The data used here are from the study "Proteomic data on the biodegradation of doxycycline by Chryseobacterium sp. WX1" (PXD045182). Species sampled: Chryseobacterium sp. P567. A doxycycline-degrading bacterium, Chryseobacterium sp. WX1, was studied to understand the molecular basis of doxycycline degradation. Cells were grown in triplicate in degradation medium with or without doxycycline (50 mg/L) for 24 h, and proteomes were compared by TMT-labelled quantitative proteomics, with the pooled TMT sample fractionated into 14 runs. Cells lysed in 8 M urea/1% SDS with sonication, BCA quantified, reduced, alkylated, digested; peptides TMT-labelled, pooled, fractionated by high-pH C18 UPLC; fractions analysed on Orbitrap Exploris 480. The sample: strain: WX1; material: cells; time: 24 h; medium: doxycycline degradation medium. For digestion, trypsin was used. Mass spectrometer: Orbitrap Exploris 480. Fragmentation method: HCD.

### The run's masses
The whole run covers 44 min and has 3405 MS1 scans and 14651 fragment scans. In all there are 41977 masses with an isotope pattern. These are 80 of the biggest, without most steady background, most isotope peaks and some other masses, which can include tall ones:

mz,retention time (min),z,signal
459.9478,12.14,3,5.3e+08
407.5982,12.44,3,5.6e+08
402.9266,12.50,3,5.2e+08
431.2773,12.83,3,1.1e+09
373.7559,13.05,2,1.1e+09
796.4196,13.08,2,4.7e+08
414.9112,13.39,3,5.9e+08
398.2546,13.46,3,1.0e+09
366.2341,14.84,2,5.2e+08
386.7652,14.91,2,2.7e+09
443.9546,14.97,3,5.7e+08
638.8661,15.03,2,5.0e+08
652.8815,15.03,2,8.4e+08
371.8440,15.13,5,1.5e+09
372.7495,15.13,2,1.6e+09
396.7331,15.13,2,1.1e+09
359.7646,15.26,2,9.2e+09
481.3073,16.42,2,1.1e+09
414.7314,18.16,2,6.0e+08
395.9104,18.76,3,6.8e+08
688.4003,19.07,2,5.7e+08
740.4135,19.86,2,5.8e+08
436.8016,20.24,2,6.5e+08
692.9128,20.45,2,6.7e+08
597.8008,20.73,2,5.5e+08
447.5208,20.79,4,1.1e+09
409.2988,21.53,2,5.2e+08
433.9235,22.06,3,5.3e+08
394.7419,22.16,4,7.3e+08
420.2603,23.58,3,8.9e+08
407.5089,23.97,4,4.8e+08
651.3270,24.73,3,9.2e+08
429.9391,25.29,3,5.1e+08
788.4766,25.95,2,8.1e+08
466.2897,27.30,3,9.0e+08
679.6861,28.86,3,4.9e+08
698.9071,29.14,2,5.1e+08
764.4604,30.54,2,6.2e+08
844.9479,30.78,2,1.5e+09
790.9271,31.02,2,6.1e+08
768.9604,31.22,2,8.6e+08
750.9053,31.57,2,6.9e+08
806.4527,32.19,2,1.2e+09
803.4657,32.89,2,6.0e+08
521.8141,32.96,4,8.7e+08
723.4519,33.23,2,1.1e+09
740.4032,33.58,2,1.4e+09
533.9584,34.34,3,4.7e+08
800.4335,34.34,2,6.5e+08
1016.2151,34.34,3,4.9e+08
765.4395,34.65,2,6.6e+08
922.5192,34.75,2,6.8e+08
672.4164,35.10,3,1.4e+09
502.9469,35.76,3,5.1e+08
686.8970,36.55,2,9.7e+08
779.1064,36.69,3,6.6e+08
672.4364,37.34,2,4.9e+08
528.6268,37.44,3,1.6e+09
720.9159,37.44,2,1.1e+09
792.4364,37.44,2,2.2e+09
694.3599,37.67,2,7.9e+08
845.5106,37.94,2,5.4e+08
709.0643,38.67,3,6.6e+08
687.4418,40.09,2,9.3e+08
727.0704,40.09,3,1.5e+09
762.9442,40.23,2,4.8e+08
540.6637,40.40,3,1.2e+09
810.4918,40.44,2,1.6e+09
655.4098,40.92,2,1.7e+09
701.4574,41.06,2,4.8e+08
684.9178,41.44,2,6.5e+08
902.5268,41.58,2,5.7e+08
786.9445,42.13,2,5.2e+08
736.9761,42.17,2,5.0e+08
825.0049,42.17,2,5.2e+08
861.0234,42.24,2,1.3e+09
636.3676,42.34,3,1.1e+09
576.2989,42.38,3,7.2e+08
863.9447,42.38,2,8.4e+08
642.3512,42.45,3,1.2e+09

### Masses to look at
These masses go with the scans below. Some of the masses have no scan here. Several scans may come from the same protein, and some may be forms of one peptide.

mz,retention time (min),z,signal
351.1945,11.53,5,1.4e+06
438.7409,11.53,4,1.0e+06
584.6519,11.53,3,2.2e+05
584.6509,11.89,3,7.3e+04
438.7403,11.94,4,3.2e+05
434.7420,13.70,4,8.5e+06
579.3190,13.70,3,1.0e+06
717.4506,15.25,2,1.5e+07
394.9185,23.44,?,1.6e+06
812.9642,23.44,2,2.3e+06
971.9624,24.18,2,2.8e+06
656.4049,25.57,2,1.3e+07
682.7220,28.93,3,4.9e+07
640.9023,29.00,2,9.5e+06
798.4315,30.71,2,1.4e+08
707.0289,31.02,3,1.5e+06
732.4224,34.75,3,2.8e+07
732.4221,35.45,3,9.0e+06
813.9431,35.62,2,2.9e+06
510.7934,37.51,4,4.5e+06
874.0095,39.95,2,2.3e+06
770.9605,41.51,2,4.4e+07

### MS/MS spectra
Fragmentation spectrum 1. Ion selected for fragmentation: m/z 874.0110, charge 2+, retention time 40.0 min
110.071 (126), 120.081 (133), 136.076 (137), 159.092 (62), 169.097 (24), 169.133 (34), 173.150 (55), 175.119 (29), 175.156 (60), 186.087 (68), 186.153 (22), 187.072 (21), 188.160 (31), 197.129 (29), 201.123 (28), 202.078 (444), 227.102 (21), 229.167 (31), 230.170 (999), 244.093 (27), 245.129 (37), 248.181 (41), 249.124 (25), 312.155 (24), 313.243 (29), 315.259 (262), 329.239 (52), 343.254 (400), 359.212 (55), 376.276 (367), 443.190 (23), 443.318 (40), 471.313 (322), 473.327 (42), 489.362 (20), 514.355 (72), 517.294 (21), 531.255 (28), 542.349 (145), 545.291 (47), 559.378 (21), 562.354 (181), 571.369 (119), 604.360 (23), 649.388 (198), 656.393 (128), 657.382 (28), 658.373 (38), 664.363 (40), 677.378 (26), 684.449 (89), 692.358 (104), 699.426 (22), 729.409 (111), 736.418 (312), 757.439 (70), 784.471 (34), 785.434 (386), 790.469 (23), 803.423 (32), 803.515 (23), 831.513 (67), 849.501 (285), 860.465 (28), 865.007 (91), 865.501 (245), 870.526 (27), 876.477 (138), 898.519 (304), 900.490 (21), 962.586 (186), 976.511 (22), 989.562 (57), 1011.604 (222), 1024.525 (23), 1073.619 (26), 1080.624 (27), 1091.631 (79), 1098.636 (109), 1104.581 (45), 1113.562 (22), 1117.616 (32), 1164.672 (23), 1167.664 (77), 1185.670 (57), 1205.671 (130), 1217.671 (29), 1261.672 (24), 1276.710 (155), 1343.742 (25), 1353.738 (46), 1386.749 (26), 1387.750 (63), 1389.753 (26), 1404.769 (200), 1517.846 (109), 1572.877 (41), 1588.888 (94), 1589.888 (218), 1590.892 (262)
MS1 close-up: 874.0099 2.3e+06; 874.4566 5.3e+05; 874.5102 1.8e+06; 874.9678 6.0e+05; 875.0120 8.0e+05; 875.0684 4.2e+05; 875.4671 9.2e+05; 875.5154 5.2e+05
Top candidate: (tmt)-IQANEIISSWK(tmt)
Confidence: 99%
Alternatives: none found
From: SDR family oxidoreductase (EU348_11580, A0A411DN46, Chryseobacterium indologenes)
What each peak is:
W immonium	159.092
int. AN	186.087
int. IS	201.123
cleaved tag	230.170
int. NE	244.093
a1	315.259
b1	343.254
y1	376.276
int. QANE	443.190
a2	443.318
b2	471.313
a3	514.355
b3	542.349
y2	562.354
y3	649.388
b4	656.393
y4	736.418
a5	757.439
b5	785.434
y5	849.501
precursor-H2O++	865.007
precursor-NH3++	865.501
a6	870.526
b6	898.519
y6	962.586
b7	1011.604
y7-H2O	1073.619
b8-H2O	1080.624
y7	1091.631
b8	1098.636
b9-H2O	1167.664
b9	1185.670
y8	1205.671
y9	1276.710
b10-H2O	1353.738
y10-H2O	1386.749
y10-NH3	1387.750
y10	1404.769

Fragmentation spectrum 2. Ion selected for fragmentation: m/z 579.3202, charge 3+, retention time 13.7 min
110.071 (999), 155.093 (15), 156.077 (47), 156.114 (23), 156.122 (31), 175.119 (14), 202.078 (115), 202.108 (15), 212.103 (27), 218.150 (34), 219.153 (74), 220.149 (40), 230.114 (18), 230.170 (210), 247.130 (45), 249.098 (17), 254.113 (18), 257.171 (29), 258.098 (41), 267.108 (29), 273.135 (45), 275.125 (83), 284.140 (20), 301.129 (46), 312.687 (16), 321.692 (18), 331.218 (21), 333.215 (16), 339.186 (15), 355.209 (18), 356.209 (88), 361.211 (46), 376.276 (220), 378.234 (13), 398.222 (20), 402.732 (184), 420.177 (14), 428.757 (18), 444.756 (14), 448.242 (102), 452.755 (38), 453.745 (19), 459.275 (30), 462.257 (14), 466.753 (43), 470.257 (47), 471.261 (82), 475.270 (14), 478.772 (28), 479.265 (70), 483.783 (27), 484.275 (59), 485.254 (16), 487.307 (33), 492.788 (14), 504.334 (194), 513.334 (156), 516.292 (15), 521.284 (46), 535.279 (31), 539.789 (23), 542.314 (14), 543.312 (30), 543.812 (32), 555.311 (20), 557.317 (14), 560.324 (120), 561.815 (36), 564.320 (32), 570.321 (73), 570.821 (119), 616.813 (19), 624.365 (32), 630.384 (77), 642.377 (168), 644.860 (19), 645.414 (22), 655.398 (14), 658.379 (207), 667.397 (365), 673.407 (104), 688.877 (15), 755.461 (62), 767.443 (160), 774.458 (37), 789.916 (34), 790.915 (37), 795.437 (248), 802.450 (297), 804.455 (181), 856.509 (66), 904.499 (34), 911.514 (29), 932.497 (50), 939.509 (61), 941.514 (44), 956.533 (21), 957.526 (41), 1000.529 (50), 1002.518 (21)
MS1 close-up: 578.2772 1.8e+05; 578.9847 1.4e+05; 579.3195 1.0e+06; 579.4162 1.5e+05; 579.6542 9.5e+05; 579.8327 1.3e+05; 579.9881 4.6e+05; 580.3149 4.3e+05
Top candidate: (tmt)-MSPLHHHYQK(tmt)
Confidence: 99%
Alternatives: none found
From: Phospho-N-acetylmuramoyl-pentapeptide-transferase (mraY, A0A411DSF5, Chryseobacterium indologenes)
What each peak is:
H immonium	110.071
cleaved tag	230.170
int. HH-CO	247.130
int. HY-CO	273.135
int. HH	275.125
int. HY	301.129
a1	333.215
b1	361.211
y1	376.276
b5++	398.222
y4++	402.732
b2	448.242
b6++	466.753
y5++	471.261
y2-NH3	487.307
y2	504.334
b7++	535.279
y6++	539.789
b8++	616.813
a4	630.384
y8++	644.860
b4	658.379
y3	667.397
a5	767.443
b5	795.437
y4	804.455
a6	904.499
b6	932.497
y5	941.514

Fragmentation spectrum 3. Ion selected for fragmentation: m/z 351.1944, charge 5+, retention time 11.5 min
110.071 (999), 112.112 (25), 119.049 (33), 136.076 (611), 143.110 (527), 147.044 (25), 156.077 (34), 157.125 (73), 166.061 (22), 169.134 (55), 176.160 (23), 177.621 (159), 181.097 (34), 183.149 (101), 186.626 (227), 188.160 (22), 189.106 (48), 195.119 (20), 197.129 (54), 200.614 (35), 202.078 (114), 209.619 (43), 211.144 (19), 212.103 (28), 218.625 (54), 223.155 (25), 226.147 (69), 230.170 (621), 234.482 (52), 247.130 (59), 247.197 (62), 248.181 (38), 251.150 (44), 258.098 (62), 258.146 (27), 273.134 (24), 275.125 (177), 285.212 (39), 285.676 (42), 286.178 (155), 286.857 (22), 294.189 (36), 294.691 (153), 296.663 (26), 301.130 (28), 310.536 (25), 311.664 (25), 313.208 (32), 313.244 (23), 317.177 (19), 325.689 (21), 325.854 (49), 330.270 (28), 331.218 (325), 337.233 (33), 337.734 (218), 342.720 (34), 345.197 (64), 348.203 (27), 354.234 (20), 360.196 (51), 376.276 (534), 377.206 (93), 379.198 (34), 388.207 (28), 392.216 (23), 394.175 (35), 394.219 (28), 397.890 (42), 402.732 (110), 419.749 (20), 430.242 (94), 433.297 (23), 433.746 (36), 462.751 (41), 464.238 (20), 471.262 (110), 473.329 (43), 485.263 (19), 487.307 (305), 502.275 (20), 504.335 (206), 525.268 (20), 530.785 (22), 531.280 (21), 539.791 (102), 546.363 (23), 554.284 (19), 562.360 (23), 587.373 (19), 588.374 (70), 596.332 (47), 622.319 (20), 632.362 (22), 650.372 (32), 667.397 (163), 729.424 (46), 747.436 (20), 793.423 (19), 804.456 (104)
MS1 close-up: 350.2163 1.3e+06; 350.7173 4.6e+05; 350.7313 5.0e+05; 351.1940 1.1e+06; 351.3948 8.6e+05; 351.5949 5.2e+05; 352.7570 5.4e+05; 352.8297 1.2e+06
Compared with scan 2, the neutral mass is about 16.00 Da heavier. The peaks in common include scan 2's y1, y2, y3, y4, y4++, y5++ and y6++. Shifted by that mass: scan 2's b1 to 377.206, b2 to 464.238.
Top candidate: (tmt)-M(ox)SPLHHHYQK(tmt)
Confidence: 99%
Alternatives: none found
From: Phospho-N-acetylmuramoyl-pentapeptide-transferase (mraY, A0A411DSF5, Chryseobacterium indologenes)
What each peak is:
H immonium	110.071
Y immonium	136.076
int. PL-CO	183.149
int. PL	211.144
int. LH-CO	223.155
cleaved tag	230.170
int. HH-CO	247.130
int. LH	251.150
int. HY-CO	273.134
int. HH	275.125
int. HY	301.130
y3-NH3++	325.689
int. PLH	348.203
y6+++	360.196
y1	376.276
b1	377.206
int. LHH	388.207
y4-NH3++	394.219
y7+++	397.890
y4++	402.732
y8+++	430.242
y5-NH3++	462.751
b2	464.238
y5++	471.262
int. PLHH	485.263
y2-NH3	487.307
y2	504.335
int. LHHH	525.268
y6-NH3++	531.280
y6++	539.791
y7++	596.332
int. PLHHH	622.319
y3-NH3	650.372
y3	667.397
b5-CH4SO	747.436
b5-H2O	793.423
y4	804.456

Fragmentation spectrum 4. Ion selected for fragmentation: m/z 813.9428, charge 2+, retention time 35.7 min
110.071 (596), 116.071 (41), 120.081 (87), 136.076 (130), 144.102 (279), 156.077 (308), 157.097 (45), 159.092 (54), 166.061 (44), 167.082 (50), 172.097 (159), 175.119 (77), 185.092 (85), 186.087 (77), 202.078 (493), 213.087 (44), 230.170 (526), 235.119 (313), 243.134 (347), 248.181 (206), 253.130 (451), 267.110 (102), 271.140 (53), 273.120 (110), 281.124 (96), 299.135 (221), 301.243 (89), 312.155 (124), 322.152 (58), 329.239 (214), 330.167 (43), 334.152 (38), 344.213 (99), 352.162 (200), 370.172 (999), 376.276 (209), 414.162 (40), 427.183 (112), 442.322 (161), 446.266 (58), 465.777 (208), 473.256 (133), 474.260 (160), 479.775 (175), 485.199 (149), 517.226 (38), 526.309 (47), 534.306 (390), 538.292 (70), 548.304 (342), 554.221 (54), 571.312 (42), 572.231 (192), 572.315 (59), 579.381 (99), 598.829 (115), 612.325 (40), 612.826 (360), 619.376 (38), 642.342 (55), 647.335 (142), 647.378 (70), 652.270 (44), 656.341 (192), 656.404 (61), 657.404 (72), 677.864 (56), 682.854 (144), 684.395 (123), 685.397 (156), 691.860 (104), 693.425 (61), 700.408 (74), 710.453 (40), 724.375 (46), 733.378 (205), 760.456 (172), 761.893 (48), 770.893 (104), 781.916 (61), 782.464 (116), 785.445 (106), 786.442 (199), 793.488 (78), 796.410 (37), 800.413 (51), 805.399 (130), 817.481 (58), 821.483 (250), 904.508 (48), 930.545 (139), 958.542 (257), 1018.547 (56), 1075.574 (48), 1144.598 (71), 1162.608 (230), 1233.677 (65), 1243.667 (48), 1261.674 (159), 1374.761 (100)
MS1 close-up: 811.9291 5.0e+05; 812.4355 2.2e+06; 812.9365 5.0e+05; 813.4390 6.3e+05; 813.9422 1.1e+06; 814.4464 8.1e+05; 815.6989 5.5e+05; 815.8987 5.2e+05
Top candidate: (tmt)-FGNVLGSNGSVIPH
Confidence: 99%
Alternatives: none found
From: Polysaccharide biosynthesis protein (EU348_05115, A0A411DJQ9, Chryseobacterium indologenes)
What each peak is:
H immonium	110.071
F immonium	120.081
y1	156.077
cleaved tag	230.170
y2-H2O	235.119
y2	253.130
int. GNV	271.140
y5-H2O	534.306
b3	548.304
a4	619.376
b4	647.378
b5	760.456
b6	817.481
b7	904.508
b8	1018.547
b9	1075.574
b10-H2O	1144.598
b10	1162.608
a11	1233.677
b11-H2O	1243.667
b11	1261.674
b12	1374.761

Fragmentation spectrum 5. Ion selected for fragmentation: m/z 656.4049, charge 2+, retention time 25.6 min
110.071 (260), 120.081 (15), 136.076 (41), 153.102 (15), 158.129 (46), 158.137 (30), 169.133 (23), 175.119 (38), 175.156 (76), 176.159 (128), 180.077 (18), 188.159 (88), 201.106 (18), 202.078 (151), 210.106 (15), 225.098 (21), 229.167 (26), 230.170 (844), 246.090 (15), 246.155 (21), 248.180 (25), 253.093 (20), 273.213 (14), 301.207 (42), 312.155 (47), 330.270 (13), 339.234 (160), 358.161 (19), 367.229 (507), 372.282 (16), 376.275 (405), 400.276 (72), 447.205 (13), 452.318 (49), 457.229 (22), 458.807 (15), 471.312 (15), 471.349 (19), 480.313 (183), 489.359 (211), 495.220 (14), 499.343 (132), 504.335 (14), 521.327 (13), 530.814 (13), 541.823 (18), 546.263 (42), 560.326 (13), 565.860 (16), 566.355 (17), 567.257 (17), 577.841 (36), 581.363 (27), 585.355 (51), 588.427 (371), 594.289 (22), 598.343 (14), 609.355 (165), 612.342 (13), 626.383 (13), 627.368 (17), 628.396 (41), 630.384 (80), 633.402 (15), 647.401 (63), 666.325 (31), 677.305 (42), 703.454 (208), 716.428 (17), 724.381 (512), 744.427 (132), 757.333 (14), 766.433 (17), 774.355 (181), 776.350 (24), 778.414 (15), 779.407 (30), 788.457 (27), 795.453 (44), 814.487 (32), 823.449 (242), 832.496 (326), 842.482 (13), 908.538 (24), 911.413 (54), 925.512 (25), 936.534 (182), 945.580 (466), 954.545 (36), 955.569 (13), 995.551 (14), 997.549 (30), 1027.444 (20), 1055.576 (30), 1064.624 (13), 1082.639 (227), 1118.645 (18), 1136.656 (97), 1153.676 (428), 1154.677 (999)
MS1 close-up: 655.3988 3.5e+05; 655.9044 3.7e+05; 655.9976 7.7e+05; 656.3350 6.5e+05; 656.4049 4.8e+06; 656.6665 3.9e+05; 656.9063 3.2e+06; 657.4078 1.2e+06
Top candidate: (tmt)-HLEDVIK(tmt)
Confidence: 99%
Alternatives: none found
From: YchF/TatD family DNA exonuclease (EU348_14450, A0A411DPN8, Chryseobacterium indologenes)
What each peak is:
H immonium	110.071
cleaved tag	230.170
a1	339.234
int. LED	358.161
b1	367.229
y1	376.275
a2	452.318
int. LEDV	457.229
y2-H2O	471.349
b2	480.313
y2	489.359
a3	581.363
y3	588.427
b3	609.355
precursor-H2O++	647.401
y4	703.454
b4	724.381
a5	795.453
y5-H2O	814.487
b5	823.449
y5	832.496
a6	908.538
b6	936.534
y6	945.580

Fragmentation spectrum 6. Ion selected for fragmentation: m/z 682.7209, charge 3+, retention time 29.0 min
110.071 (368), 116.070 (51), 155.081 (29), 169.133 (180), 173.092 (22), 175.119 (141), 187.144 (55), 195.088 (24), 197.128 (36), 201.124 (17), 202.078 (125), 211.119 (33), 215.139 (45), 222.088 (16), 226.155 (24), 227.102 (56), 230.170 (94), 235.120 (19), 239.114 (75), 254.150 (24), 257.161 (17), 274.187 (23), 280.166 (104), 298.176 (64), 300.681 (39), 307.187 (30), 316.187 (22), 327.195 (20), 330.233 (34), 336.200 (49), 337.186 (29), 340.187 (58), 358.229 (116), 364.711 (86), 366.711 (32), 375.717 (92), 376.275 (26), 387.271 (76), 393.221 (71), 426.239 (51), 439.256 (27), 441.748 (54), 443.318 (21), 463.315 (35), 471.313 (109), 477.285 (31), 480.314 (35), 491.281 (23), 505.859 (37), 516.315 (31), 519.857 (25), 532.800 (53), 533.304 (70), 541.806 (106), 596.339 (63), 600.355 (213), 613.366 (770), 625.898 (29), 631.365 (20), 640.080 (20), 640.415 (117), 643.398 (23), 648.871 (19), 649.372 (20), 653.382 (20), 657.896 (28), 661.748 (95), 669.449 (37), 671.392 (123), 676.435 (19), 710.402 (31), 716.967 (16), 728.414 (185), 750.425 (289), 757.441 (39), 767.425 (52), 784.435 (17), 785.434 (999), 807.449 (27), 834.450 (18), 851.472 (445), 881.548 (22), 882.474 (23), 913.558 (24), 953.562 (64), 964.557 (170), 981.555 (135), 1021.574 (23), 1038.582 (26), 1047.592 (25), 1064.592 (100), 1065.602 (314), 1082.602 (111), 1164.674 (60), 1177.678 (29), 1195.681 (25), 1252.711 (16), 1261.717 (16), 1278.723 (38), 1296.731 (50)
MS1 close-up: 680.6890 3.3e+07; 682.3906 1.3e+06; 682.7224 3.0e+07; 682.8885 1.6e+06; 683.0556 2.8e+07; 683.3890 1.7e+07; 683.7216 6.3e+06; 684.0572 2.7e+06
Top candidate: (tmt)-QIEAGGPVTITHPEIVR
Confidence: 99%
Alternatives: none found
From: Polysaccharide biosynthesis protein (EU348_05115, A0A411DJQ9, Chryseobacterium indologenes)
What each peak is:
H immonium	110.071
int. GP	155.081
int. PV-CO	169.133
y1	175.119
int. TI-CO	187.144
int. PV	197.128
int. VT	201.124
int. TH-CO	211.119
int. TI	215.139
int. PE	227.102
cleaved tag	230.170
int. HP	235.120
int. TH	239.114
int. GPV	254.150
y2-NH3	257.161
y2	274.187
int. PVT-H2O	280.166
int. PVT	298.176
y5++	307.187
int. TIT	316.187
a1	330.233
int. PEI	340.187
b1	358.229
y6-H2O++	366.711
y6++	375.717
y3	387.271
y7++	426.239
int. PEIV	439.256
a2	443.318
b2	471.313
y4	516.315
y9++	533.304
y5-NH3	596.339
b3	600.355
y5	613.366
y11++	631.365
a4	643.398
b4-H2O	653.382
b4	671.392
b5-H2O	710.402
b5	728.414
y6	750.425
a6	757.441
b6-H2O	767.425
b6	785.434
y7-NH3	834.450
y7	851.472
a8	953.562
y8	964.557
b8	981.555
y9-H2O	1047.592
b9-H2O	1064.592
y9	1065.602
b9	1082.602
y10	1164.674
b10-H2O	1177.678
b10	1195.681
y11	1261.717
b11-H2O	1278.723
b11	1296.731

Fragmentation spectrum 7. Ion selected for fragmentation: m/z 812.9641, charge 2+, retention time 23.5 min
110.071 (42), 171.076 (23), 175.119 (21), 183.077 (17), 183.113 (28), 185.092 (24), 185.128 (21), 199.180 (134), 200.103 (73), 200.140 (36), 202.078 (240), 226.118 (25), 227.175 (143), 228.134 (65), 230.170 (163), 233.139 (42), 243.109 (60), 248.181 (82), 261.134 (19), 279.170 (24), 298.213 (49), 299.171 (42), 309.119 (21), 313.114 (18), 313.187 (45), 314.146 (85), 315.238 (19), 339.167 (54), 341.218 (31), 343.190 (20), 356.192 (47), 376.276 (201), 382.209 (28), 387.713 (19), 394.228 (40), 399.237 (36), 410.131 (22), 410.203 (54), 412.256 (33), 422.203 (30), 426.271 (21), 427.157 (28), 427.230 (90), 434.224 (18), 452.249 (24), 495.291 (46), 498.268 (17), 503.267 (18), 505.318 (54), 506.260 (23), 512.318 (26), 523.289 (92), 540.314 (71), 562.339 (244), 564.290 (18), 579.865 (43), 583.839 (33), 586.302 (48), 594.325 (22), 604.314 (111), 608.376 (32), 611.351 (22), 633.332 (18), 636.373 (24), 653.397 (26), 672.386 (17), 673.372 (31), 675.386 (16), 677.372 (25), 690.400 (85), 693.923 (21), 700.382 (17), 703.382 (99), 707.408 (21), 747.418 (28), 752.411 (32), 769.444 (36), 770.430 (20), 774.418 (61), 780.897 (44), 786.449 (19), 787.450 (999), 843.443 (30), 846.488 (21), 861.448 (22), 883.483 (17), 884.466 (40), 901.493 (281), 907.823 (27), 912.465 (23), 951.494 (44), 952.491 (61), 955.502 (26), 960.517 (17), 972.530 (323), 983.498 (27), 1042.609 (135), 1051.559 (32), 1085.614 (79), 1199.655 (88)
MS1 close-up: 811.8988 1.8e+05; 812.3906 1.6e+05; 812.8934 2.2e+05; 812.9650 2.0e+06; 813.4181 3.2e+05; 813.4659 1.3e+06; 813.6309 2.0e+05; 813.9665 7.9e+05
Top candidate: ILAQNLANPQGEK(tmt)
Confidence: 99%
Alternatives: none found
From: Class I SAM-dependent methyltransferase (EU348_08905, A0A411DLR3, Chryseobacterium indologenes)
What each peak is:
int. LA	185.128
a2	199.180
int. AQ	200.103
int. NL-CO	200.140
int. PQ	226.118
b2	227.175
int. NL	228.134
cleaved tag	230.170
int. QN	243.109
b3	298.213
int. NLA	299.171
int. LAQ	313.187
int. AQN	314.146
int. QNL	356.192
y1	376.276
b4	426.271
int. LAQN	427.230
y2	505.318
a5	512.318
b5-NH3	523.289
b5	540.314
y3	562.339
b6-NH3	636.373
b6	653.397
y4-H2O	672.386
y4-NH3	673.372
y4	690.400
b7-NH3	707.408
y12-H2O++	747.418
y5-H2O	769.444
y5-NH3	770.430
y5	787.450
y6-H2O	883.483
y6-NH3	884.466
y6	901.493
y7-NH3	955.502
y7	972.530
y8	1085.614
y9	1199.655

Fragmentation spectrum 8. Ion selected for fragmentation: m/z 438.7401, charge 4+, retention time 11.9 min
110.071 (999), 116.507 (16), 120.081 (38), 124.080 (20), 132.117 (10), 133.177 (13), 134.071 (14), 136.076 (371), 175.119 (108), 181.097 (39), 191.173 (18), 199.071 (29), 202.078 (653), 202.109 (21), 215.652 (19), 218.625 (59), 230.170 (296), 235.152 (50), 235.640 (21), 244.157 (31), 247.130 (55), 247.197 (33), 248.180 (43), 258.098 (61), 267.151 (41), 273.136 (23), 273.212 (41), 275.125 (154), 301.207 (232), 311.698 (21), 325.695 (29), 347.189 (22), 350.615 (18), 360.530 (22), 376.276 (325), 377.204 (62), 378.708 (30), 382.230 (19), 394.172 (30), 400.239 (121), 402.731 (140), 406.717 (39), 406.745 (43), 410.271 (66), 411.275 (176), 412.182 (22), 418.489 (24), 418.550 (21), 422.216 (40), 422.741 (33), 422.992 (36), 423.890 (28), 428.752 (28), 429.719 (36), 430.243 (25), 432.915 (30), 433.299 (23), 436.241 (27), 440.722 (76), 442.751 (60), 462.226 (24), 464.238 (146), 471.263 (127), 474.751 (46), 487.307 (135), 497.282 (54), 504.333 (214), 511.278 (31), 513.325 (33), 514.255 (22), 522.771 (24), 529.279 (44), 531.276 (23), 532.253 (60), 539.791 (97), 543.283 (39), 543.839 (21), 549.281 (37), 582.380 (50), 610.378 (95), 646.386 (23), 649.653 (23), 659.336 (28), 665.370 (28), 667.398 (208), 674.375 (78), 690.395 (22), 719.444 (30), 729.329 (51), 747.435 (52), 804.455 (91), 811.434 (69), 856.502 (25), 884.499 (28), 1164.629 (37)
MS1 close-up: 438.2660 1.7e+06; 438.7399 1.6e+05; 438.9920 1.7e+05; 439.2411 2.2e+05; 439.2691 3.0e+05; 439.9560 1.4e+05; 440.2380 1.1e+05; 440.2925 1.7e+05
The same neutral mass as scan 3, at another charge and at about the same time. The peaks in common include that scan's y1, y2, y3, y4, y4++, y5++, y6++ and y8+++.
Top candidate: (tmt)-M(ox)SPLHHHYQK(tmt)
Confidence: 99%
Alternatives: none found
From: Phospho-N-acetylmuramoyl-pentapeptide-transferase (mraY, A0A411DSF5, Chryseobacterium indologenes)
What each peak is:
H immonium	110.071
Y immonium	136.076
cleaved tag	230.170
y2-NH3++	244.157
int. HH-CO	247.130
int. HH	275.125
y1	376.276
b1	377.204
b2-CH4SO	400.239
y4++	402.731
int. HHH	412.182
precursor-CH4SO++++	422.741
precursor-CH4SO++++ iso1	422.992
y8+++	430.243
a2	436.241
b2	464.238
y5++	471.263
b6++	474.751
y2-NH3	487.307
y2	504.333
y6-NH3++	531.276
y6++	539.791
b7++	543.283
b4-CH4SO	610.378
y3	667.398
b4	674.375
b5-CH4SO	747.435
y4	804.455
b5	811.434
b6-CH4SO	884.499

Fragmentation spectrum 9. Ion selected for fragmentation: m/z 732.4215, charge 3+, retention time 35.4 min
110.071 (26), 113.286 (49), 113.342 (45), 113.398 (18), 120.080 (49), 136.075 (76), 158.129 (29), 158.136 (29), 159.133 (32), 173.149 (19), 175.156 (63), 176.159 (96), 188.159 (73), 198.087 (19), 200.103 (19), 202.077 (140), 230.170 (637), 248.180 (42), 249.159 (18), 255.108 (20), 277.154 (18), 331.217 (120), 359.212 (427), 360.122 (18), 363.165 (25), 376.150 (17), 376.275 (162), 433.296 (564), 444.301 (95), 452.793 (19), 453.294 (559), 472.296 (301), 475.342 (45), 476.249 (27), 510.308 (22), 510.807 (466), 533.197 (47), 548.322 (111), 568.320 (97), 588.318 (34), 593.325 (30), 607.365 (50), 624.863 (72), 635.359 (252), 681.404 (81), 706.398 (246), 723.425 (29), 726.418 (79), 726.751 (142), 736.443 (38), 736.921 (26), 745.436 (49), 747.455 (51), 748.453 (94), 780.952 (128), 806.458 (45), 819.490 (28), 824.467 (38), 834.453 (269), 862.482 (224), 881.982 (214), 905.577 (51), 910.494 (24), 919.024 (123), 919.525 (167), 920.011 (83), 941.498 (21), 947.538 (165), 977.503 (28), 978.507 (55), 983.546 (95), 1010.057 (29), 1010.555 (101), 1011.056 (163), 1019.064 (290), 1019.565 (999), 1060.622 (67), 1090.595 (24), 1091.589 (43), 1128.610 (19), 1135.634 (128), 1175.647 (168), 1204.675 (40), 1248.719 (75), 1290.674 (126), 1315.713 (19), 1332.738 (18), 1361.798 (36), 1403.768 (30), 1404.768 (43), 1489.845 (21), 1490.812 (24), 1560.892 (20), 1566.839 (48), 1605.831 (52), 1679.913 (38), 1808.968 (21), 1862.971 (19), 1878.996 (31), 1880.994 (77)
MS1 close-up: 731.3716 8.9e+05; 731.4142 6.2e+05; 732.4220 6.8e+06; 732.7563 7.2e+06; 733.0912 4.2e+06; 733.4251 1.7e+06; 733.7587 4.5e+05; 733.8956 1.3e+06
Top candidate: (tmt)-EIYAQLIDDK(tmt)N(deam)GK(tmt)
Confidence: 99%
Alternatives: none found
From: a variant or close relative of Large ribosomal subunit protein uL18 (rplR, A0AAD1DW15, Chryseobacterium indologenes)
What each peak is:
Y immonium	136.075
int. AQ	200.103
cleaved tag	230.170
int. IY-CO	249.159
int. IY	277.154
a1	331.217
b1	359.212
int. YAQ	363.165
y1	376.275
y2	433.296
a2	444.301
y4++	453.294
b2	472.296
int. IYAQ	476.249
y5++	510.807
y3	548.322
y6++	568.320
int. DDK(tmt)	588.318
a3	607.365
y7++	624.863
b3	635.359
y8++	681.404
b4	706.398
precursor-H2O+++	726.418
precursor-NH3+++	726.751
y9-NH3++	736.921
y9++	745.436
y10++	780.952
a5	806.458
b10++	824.467
b5	834.453
y11++	862.482
b11++	881.982
y4	905.577
b12++	910.494
y12++	919.024
y12++ iso1	919.525
b6	947.538
b7	1060.622
y6	1135.634
b8	1175.647
y7	1248.719
b9	1290.674
y8	1361.798
y10	1560.892

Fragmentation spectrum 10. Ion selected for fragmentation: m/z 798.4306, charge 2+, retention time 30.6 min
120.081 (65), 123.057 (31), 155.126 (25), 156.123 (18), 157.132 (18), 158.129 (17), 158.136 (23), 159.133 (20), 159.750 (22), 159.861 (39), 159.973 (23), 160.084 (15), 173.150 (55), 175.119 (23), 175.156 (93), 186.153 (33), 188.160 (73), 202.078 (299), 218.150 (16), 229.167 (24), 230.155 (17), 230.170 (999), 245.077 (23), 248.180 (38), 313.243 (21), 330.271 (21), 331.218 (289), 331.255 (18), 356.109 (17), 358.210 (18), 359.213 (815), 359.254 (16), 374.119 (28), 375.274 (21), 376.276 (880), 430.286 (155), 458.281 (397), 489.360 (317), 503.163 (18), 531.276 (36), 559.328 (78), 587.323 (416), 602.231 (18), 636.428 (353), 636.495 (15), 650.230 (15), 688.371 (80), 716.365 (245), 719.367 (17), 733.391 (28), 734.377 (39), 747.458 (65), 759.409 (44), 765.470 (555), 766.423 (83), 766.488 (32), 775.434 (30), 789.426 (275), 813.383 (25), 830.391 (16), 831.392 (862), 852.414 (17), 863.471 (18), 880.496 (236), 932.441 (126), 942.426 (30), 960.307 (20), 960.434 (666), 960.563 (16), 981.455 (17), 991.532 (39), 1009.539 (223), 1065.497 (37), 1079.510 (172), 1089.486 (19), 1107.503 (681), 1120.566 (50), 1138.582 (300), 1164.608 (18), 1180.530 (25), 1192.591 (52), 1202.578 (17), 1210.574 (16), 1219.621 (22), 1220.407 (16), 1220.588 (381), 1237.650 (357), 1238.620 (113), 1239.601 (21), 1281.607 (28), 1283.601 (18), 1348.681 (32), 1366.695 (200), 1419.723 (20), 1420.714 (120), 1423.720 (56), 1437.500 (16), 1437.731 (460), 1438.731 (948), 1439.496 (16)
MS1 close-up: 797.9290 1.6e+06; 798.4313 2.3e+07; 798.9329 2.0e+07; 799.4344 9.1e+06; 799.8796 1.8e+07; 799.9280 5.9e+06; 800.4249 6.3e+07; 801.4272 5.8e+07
Top candidate: (tmt)-EVEEDEFIK(tmt)
Confidence: 99%
Alternatives: none found
From: Phosphatidylserine decarboxylase proenzyme (psd, A0A411DRF1, Chryseobacterium indologenes)
What each peak is:
F immonium	120.081
cleaved tag	230.170
int. ED	245.077
a1	331.218
int. EED-H2O	356.109
b1	359.213
int. EED	374.119
y1	376.276
a2	430.286
b2	458.281
y2	489.360
int. EEDE	503.163
a3	559.328
b3	587.323
y3	636.428
a4	688.371
b4	716.365
y4-H2O	747.458
y4	765.470
precursor-H2O++	789.426
b5-H2O	813.383
b5	831.392
y5-NH3	863.471
y5	880.496
a6	932.441
b6-H2O	942.426
b6	960.434
y6-H2O	991.532
y6	1009.539
a7	1079.510
b7-H2O	1089.486
b7	1107.503
y7-H2O	1120.566
y7	1138.582
a8	1192.591
b8-H2O	1202.578
b8	1220.588
y8	1237.650

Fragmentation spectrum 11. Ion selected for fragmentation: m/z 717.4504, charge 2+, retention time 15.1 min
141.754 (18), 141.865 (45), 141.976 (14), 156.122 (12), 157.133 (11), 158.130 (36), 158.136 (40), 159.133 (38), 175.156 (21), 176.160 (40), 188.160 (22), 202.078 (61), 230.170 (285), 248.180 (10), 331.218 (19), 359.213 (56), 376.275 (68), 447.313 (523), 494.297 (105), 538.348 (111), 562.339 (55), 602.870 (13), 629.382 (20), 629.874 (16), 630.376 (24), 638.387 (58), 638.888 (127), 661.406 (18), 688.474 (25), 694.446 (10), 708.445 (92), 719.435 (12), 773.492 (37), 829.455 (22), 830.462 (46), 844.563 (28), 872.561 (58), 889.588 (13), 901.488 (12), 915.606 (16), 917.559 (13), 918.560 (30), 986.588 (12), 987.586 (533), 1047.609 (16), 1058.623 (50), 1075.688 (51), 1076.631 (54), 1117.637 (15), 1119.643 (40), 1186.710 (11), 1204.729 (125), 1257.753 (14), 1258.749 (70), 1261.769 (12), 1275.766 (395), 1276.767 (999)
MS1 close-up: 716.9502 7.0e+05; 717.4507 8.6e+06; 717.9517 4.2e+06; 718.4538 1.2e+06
Top candidate: (tmt)-EK(tmt)GVDAK(tmt)
Confidence: 90%
Alternatives: none found
From: Large ribosomal subunit protein uL18 (rplR, A0AAD1DW15, Chryseobacterium indologenes)
What each peak is:
cleaved tag	230.170
a1	331.218
b1	359.213
y1	376.275
y2	447.313
b5++	494.297
y6++	538.348
y3	562.339
int. K(tmt)GVD	629.382
y4	661.406
a2	688.474
precursor-H2O++	708.445
b3	773.492
a4	844.563
b4	872.561
b5	987.586
b6	1058.623
y6	1075.688

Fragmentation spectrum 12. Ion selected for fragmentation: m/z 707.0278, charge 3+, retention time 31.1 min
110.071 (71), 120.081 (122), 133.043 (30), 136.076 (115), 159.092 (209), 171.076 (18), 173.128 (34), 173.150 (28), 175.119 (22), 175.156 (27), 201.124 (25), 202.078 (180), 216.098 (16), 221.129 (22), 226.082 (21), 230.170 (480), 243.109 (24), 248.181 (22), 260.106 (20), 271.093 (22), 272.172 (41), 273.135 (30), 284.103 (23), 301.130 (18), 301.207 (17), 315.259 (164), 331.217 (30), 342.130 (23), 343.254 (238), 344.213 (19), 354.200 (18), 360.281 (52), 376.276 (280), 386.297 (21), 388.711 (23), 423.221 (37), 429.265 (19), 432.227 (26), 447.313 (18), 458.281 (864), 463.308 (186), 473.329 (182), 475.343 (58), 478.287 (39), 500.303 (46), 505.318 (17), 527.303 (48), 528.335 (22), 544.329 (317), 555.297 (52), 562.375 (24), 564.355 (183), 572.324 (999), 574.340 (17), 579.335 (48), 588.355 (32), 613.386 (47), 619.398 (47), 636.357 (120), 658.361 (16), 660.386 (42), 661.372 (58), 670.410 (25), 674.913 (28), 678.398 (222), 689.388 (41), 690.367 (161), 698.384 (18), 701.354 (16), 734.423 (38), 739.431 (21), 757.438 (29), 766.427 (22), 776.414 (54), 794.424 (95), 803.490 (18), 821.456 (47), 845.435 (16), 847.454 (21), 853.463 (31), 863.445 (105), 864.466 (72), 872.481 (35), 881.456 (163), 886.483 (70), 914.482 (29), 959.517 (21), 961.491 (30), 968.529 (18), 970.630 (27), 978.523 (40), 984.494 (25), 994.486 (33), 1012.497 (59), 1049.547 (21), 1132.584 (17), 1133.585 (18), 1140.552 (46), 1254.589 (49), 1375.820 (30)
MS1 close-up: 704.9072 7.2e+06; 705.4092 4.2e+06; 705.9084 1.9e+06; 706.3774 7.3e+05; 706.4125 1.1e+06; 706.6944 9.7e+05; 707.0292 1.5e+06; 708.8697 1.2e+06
Top candidate: none found

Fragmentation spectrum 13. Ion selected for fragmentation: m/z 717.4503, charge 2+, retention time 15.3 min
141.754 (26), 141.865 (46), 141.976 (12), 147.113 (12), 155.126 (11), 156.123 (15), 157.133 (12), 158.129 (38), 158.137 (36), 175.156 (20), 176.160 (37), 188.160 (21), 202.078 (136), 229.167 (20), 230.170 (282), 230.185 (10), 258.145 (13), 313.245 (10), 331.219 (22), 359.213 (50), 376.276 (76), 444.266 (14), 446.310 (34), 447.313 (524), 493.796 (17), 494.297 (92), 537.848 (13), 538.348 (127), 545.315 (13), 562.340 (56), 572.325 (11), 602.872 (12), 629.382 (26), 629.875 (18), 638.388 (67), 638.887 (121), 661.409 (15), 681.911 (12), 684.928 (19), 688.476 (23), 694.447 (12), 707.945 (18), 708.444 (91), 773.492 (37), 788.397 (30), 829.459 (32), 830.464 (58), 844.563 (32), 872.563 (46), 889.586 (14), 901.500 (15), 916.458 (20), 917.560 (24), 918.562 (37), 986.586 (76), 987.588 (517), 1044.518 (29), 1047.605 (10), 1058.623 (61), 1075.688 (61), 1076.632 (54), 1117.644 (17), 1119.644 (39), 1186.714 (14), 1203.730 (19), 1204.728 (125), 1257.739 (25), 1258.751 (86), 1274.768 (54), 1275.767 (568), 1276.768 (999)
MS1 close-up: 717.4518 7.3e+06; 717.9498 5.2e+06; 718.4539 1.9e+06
Same precursor as scan 11 and at about the same time. Recurring here: that scan's b5++, b6, y1, y2, y3, y4, y6 and y6++.
Top candidate: (tmt)-EK(tmt)GVDAK(tmt)
Confidence: 90%
Alternatives: none found
From: Large ribosomal subunit protein uL18 (rplR, A0AAD1DW15, Chryseobacterium indologenes)
What each peak is:
cleaved tag	230.170
a1	331.219
b1	359.213
y1	376.276
y2	447.313
b5++	494.297
y6++	538.348
y3-NH3	545.315
y3	562.340
int. K(tmt)GVD	629.382
y4	661.409
a2	688.476
precursor-H2O++	708.444
b3	773.492
a4	844.563
b4	872.563
b5	987.588
b6	1058.623
y6	1075.688

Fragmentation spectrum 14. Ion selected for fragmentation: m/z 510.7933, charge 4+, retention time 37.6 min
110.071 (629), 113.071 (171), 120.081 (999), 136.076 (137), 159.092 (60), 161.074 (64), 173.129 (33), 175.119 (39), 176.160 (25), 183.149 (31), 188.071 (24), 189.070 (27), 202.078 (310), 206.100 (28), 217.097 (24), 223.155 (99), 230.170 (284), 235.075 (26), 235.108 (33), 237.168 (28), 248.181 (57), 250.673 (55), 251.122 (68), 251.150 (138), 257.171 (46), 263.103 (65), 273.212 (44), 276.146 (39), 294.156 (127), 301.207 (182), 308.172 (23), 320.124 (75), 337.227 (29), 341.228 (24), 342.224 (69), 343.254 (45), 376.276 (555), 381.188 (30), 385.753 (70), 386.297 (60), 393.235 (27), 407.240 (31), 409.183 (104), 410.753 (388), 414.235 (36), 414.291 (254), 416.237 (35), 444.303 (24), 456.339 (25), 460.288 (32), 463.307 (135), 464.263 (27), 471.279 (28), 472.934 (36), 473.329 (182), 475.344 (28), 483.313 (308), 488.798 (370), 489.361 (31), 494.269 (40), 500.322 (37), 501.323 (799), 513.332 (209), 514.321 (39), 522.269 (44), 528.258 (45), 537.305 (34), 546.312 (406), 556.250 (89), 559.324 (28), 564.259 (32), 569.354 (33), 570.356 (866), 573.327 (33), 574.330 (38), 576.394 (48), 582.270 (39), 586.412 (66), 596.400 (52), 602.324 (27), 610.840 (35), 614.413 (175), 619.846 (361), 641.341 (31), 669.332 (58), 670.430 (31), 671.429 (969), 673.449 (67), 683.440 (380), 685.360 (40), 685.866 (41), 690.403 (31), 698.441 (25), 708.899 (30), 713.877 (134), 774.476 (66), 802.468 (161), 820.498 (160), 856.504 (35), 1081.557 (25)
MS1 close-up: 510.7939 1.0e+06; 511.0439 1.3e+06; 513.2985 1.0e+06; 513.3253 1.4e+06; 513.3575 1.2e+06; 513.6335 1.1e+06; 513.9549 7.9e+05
Top candidate: (tmt)-ALSLGMFDGVHLGHK(tmt)
Confidence: 99%
Alternatives: none found
From: Riboflavin biosynthesis protein (EU348_11325, A0A411DMY9, Chryseobacterium indologenes)
What each peak is:
H immonium	110.071
F immonium	120.081
int. GM-CO	161.074
int. GM	189.070
int. HL-CO	223.155
cleaved tag	230.170
int. FD-CO	235.108
int. HL	251.150
y2++	257.171
int. FD	263.103
a1	273.212
int. GVH	294.156
b1	301.207
int. HLG	308.172
int. FDG	320.124
y4++	342.224
y1	376.276
a2	386.297
int. GVHL	407.240
int. DGVH	409.183
y5++	410.753
b2	414.291
y6++	460.288
a3	473.329
b3-H2O	483.313
y7++	488.798
b3	501.323
y2	513.332
y8-H2O++	537.305
y8++	546.312
y3	570.356
a4	586.412
b4-H2O	596.400
y9-H2O++	610.840
b4	614.413
y9++	619.846
b5	671.429
y4	683.440
y10++	685.360
y10++ iso1	685.866
y11++	713.877
a6	774.476
b6	802.468
y5	820.498

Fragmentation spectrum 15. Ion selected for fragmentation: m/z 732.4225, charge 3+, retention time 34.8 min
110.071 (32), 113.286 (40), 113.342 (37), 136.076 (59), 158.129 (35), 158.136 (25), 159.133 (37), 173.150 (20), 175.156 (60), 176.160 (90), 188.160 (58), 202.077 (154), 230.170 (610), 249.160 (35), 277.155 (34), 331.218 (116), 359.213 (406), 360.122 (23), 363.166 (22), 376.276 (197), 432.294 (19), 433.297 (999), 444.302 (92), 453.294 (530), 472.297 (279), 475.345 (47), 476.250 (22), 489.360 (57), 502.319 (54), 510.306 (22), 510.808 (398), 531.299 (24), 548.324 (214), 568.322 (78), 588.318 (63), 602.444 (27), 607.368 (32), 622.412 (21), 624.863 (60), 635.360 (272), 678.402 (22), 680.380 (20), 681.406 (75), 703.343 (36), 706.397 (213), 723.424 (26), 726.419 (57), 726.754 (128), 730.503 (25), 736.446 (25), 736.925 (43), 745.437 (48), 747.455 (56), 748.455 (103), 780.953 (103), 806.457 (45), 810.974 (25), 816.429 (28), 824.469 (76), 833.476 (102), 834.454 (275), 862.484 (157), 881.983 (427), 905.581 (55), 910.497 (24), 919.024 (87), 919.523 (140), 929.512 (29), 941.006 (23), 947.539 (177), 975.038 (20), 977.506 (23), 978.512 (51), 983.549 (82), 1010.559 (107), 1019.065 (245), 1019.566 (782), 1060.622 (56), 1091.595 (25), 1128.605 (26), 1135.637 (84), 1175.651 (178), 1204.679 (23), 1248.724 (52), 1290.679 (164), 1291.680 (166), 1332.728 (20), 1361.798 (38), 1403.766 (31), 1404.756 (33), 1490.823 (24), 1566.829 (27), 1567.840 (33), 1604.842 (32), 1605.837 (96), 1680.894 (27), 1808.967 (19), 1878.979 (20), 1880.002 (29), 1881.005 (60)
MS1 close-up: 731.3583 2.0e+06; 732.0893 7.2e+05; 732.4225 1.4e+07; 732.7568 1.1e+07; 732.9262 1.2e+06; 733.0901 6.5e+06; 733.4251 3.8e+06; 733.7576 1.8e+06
The same precursor as scan 9. Recurring here: scan 9's y7, y7++, y8, y8++, y9++, y10++, y11++ and y12++.
Top candidate: (tmt)-EIYAQLIDDK(tmt)N(deam)GK(tmt)
Confidence: 99%
Alternatives: none found
From: a variant or close relative of Large ribosomal subunit protein uL18 (rplR, A0AAD1DW15, Chryseobacterium indologenes)
What each peak is:
Y immonium	136.076
cleaved tag	230.170
int. IY-CO	249.160
int. IY	277.155
a1	331.218
b1	359.213
int. YAQ	363.166
y1	376.276
y2	433.297
a2	444.302
y4++	453.294
b2	472.297
int. IYAQ	476.250
y5++	510.808
y3-NH3	531.299
y3	548.324
y6++	568.322
int. DDK(tmt)	588.318
a3	607.368
y7++	624.863
b3	635.360
a4	678.402
y8++	681.406
int. DDK(tmt)N(deam)	703.343
b4	706.397
precursor-H2O+++	726.419
precursor-NH3+++	726.754
y9-NH3++	736.925
y9++	745.437
y10++	780.953
a5	806.457
b10++	824.469
b5	834.454
y11++	862.484
b11++	881.983
y4	905.581
b12++	910.497
y12++	919.024
y12++ iso1	919.523
b6	947.539
b7	1060.622
y6	1135.637
b8	1175.651
y7	1248.724
b9	1290.679
b9 iso1	1291.680
y8	1361.798

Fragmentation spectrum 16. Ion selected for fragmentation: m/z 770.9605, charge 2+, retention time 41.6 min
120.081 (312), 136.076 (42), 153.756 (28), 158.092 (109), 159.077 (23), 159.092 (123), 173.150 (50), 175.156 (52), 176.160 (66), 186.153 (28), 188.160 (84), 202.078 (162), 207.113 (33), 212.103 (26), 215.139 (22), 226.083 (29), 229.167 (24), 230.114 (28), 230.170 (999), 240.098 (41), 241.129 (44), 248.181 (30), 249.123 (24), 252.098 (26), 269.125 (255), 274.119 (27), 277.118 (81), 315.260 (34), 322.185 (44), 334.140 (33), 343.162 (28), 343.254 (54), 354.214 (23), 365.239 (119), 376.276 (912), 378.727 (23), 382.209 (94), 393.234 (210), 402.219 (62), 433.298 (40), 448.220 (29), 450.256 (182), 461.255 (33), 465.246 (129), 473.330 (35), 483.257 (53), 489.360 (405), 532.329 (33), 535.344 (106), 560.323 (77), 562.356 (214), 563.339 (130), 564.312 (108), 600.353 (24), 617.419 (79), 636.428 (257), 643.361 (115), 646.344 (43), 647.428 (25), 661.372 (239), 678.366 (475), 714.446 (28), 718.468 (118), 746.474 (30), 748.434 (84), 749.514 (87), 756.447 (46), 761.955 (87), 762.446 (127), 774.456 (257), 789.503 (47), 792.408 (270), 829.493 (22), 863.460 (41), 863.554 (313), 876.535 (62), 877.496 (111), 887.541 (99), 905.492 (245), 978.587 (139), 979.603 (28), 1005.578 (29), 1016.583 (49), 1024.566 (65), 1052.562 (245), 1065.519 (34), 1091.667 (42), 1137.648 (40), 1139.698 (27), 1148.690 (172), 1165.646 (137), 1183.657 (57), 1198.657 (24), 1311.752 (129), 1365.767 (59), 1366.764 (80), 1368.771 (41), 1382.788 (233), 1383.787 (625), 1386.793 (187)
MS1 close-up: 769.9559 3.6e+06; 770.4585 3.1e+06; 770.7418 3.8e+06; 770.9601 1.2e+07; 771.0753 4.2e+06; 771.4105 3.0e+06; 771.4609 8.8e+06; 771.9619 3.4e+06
Top candidate: (tmt)-YGIDNLFLK(tmt)
Confidence: 99%
Alternatives: none found
From: Riboflavin biosynthesis protein (EU348_11325, A0A411DMY9, Chryseobacterium indologenes)
What each peak is:
F immonium	120.081
Y immonium	136.076
cleaved tag	230.170
int. IDN	343.162
a1	365.239
y1	376.276
b1	393.234
b2	450.256
y2	489.360
a3	535.344
b3	563.339
y3	636.428
b4	678.366
y4	749.514
precursor-H2O++	761.955
precursor-NH3++	762.446
b5	792.408
y5	863.554
a6	877.496
b6	905.492
y6	978.587
a7	1024.566
b7	1052.562
y7	1091.667
a8	1137.648
y8	1148.690
b8	1165.646
Likely also present: (tmt)-GSSVTLIEQTSDDWWK(tmt), 3+, precursor 770.74. Ions: b3 461.255, b4 560.323, y2 562.356, b5 661.372, y3 748.434, b6 774.456, y4 863.460, b7 887.541, b8 1016.583, y6 1065.519

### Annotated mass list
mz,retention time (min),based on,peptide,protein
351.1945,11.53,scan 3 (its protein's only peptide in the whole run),(tmt)-M(ox)SPLHHHYQK(tmt),mraY (rests on one peptide)
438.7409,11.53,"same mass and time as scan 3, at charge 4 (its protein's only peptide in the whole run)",(tmt)-M(ox)SPLHHHYQK(tmt),mraY (rests on one peptide)
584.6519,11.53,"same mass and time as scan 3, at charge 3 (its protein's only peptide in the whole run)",(tmt)-M(ox)SPLHHHYQK(tmt),mraY (rests on one peptide)
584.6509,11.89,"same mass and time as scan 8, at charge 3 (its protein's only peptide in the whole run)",(tmt)-M(ox)SPLHHHYQK(tmt),mraY (rests on one peptide)
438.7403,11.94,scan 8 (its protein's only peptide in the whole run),(tmt)-M(ox)SPLHHHYQK(tmt),mraY (rests on one peptide)
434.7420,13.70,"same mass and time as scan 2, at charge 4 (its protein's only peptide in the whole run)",(tmt)-MSPLHHHYQK(tmt),mraY (rests on one peptide)
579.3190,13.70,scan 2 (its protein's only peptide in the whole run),(tmt)-MSPLHHHYQK(tmt),mraY (rests on one peptide)
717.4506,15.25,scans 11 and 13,(tmt)-EK(tmt)GVDAK(tmt),rplR
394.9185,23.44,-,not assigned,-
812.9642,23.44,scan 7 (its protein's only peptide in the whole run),ILAQNLANPQGEK(tmt),Class I SAM-dependent methyltransferase (A0A411DLR3) (rests on one peptide)
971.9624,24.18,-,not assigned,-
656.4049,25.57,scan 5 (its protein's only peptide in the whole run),(tmt)-HLEDVIK(tmt),YchF/TatD family DNA exonuclease (A0A411DPN8) (rests on one peptide)
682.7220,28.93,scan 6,(tmt)-QIEAGGPVTITHPEIVR,Polysaccharide biosynthesis protein (A0A411DJQ9)
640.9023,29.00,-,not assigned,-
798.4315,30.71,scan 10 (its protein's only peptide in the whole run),(tmt)-EVEEDEFIK(tmt),psd (rests on one peptide)
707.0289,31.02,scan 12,not assigned,-
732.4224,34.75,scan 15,(tmt)-EIYAQLIDDK(tmt)N(deam)GK(tmt),a variant or close relative of rplR
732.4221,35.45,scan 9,(tmt)-EIYAQLIDDK(tmt)N(deam)GK(tmt),a variant or close relative of rplR
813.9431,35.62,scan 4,(tmt)-FGNVLGSNGSVIPH,Polysaccharide biosynthesis protein (A0A411DJQ9)
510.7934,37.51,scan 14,(tmt)-ALSLGMFDGVHLGHK(tmt),Riboflavin biosynthesis protein (A0A411DMY9)
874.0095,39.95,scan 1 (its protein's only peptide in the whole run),(tmt)-IQANEIISSWK(tmt),SDR family oxidoreductase (A0A411DN46) (rests on one peptide)
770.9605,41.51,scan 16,(tmt)-YGIDNLFLK(tmt),Riboflavin biosynthesis protein (A0A411DMY9)

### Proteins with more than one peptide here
- Scans 4 and 6: 2 peptides of Polysaccharide biosynthesis protein (EU348_05115, A0A411DJQ9, Chryseobacterium indologenes). These scans cover residues 468-481 and 485-501 of its 642 residues.
- Scans 9, 11, 13 and 15: 2 peptides of Large ribosomal subunit protein uL18 (rplR, A0AAD1DW15, Chryseobacterium indologenes) or of its close relatives.
- Scans 14 and 16: 2 peptides of Riboflavin biosynthesis protein (EU348_11325, A0A411DMY9, Chryseobacterium indologenes). These scans cover residues 17-31 and 83-91 of its 306 residues.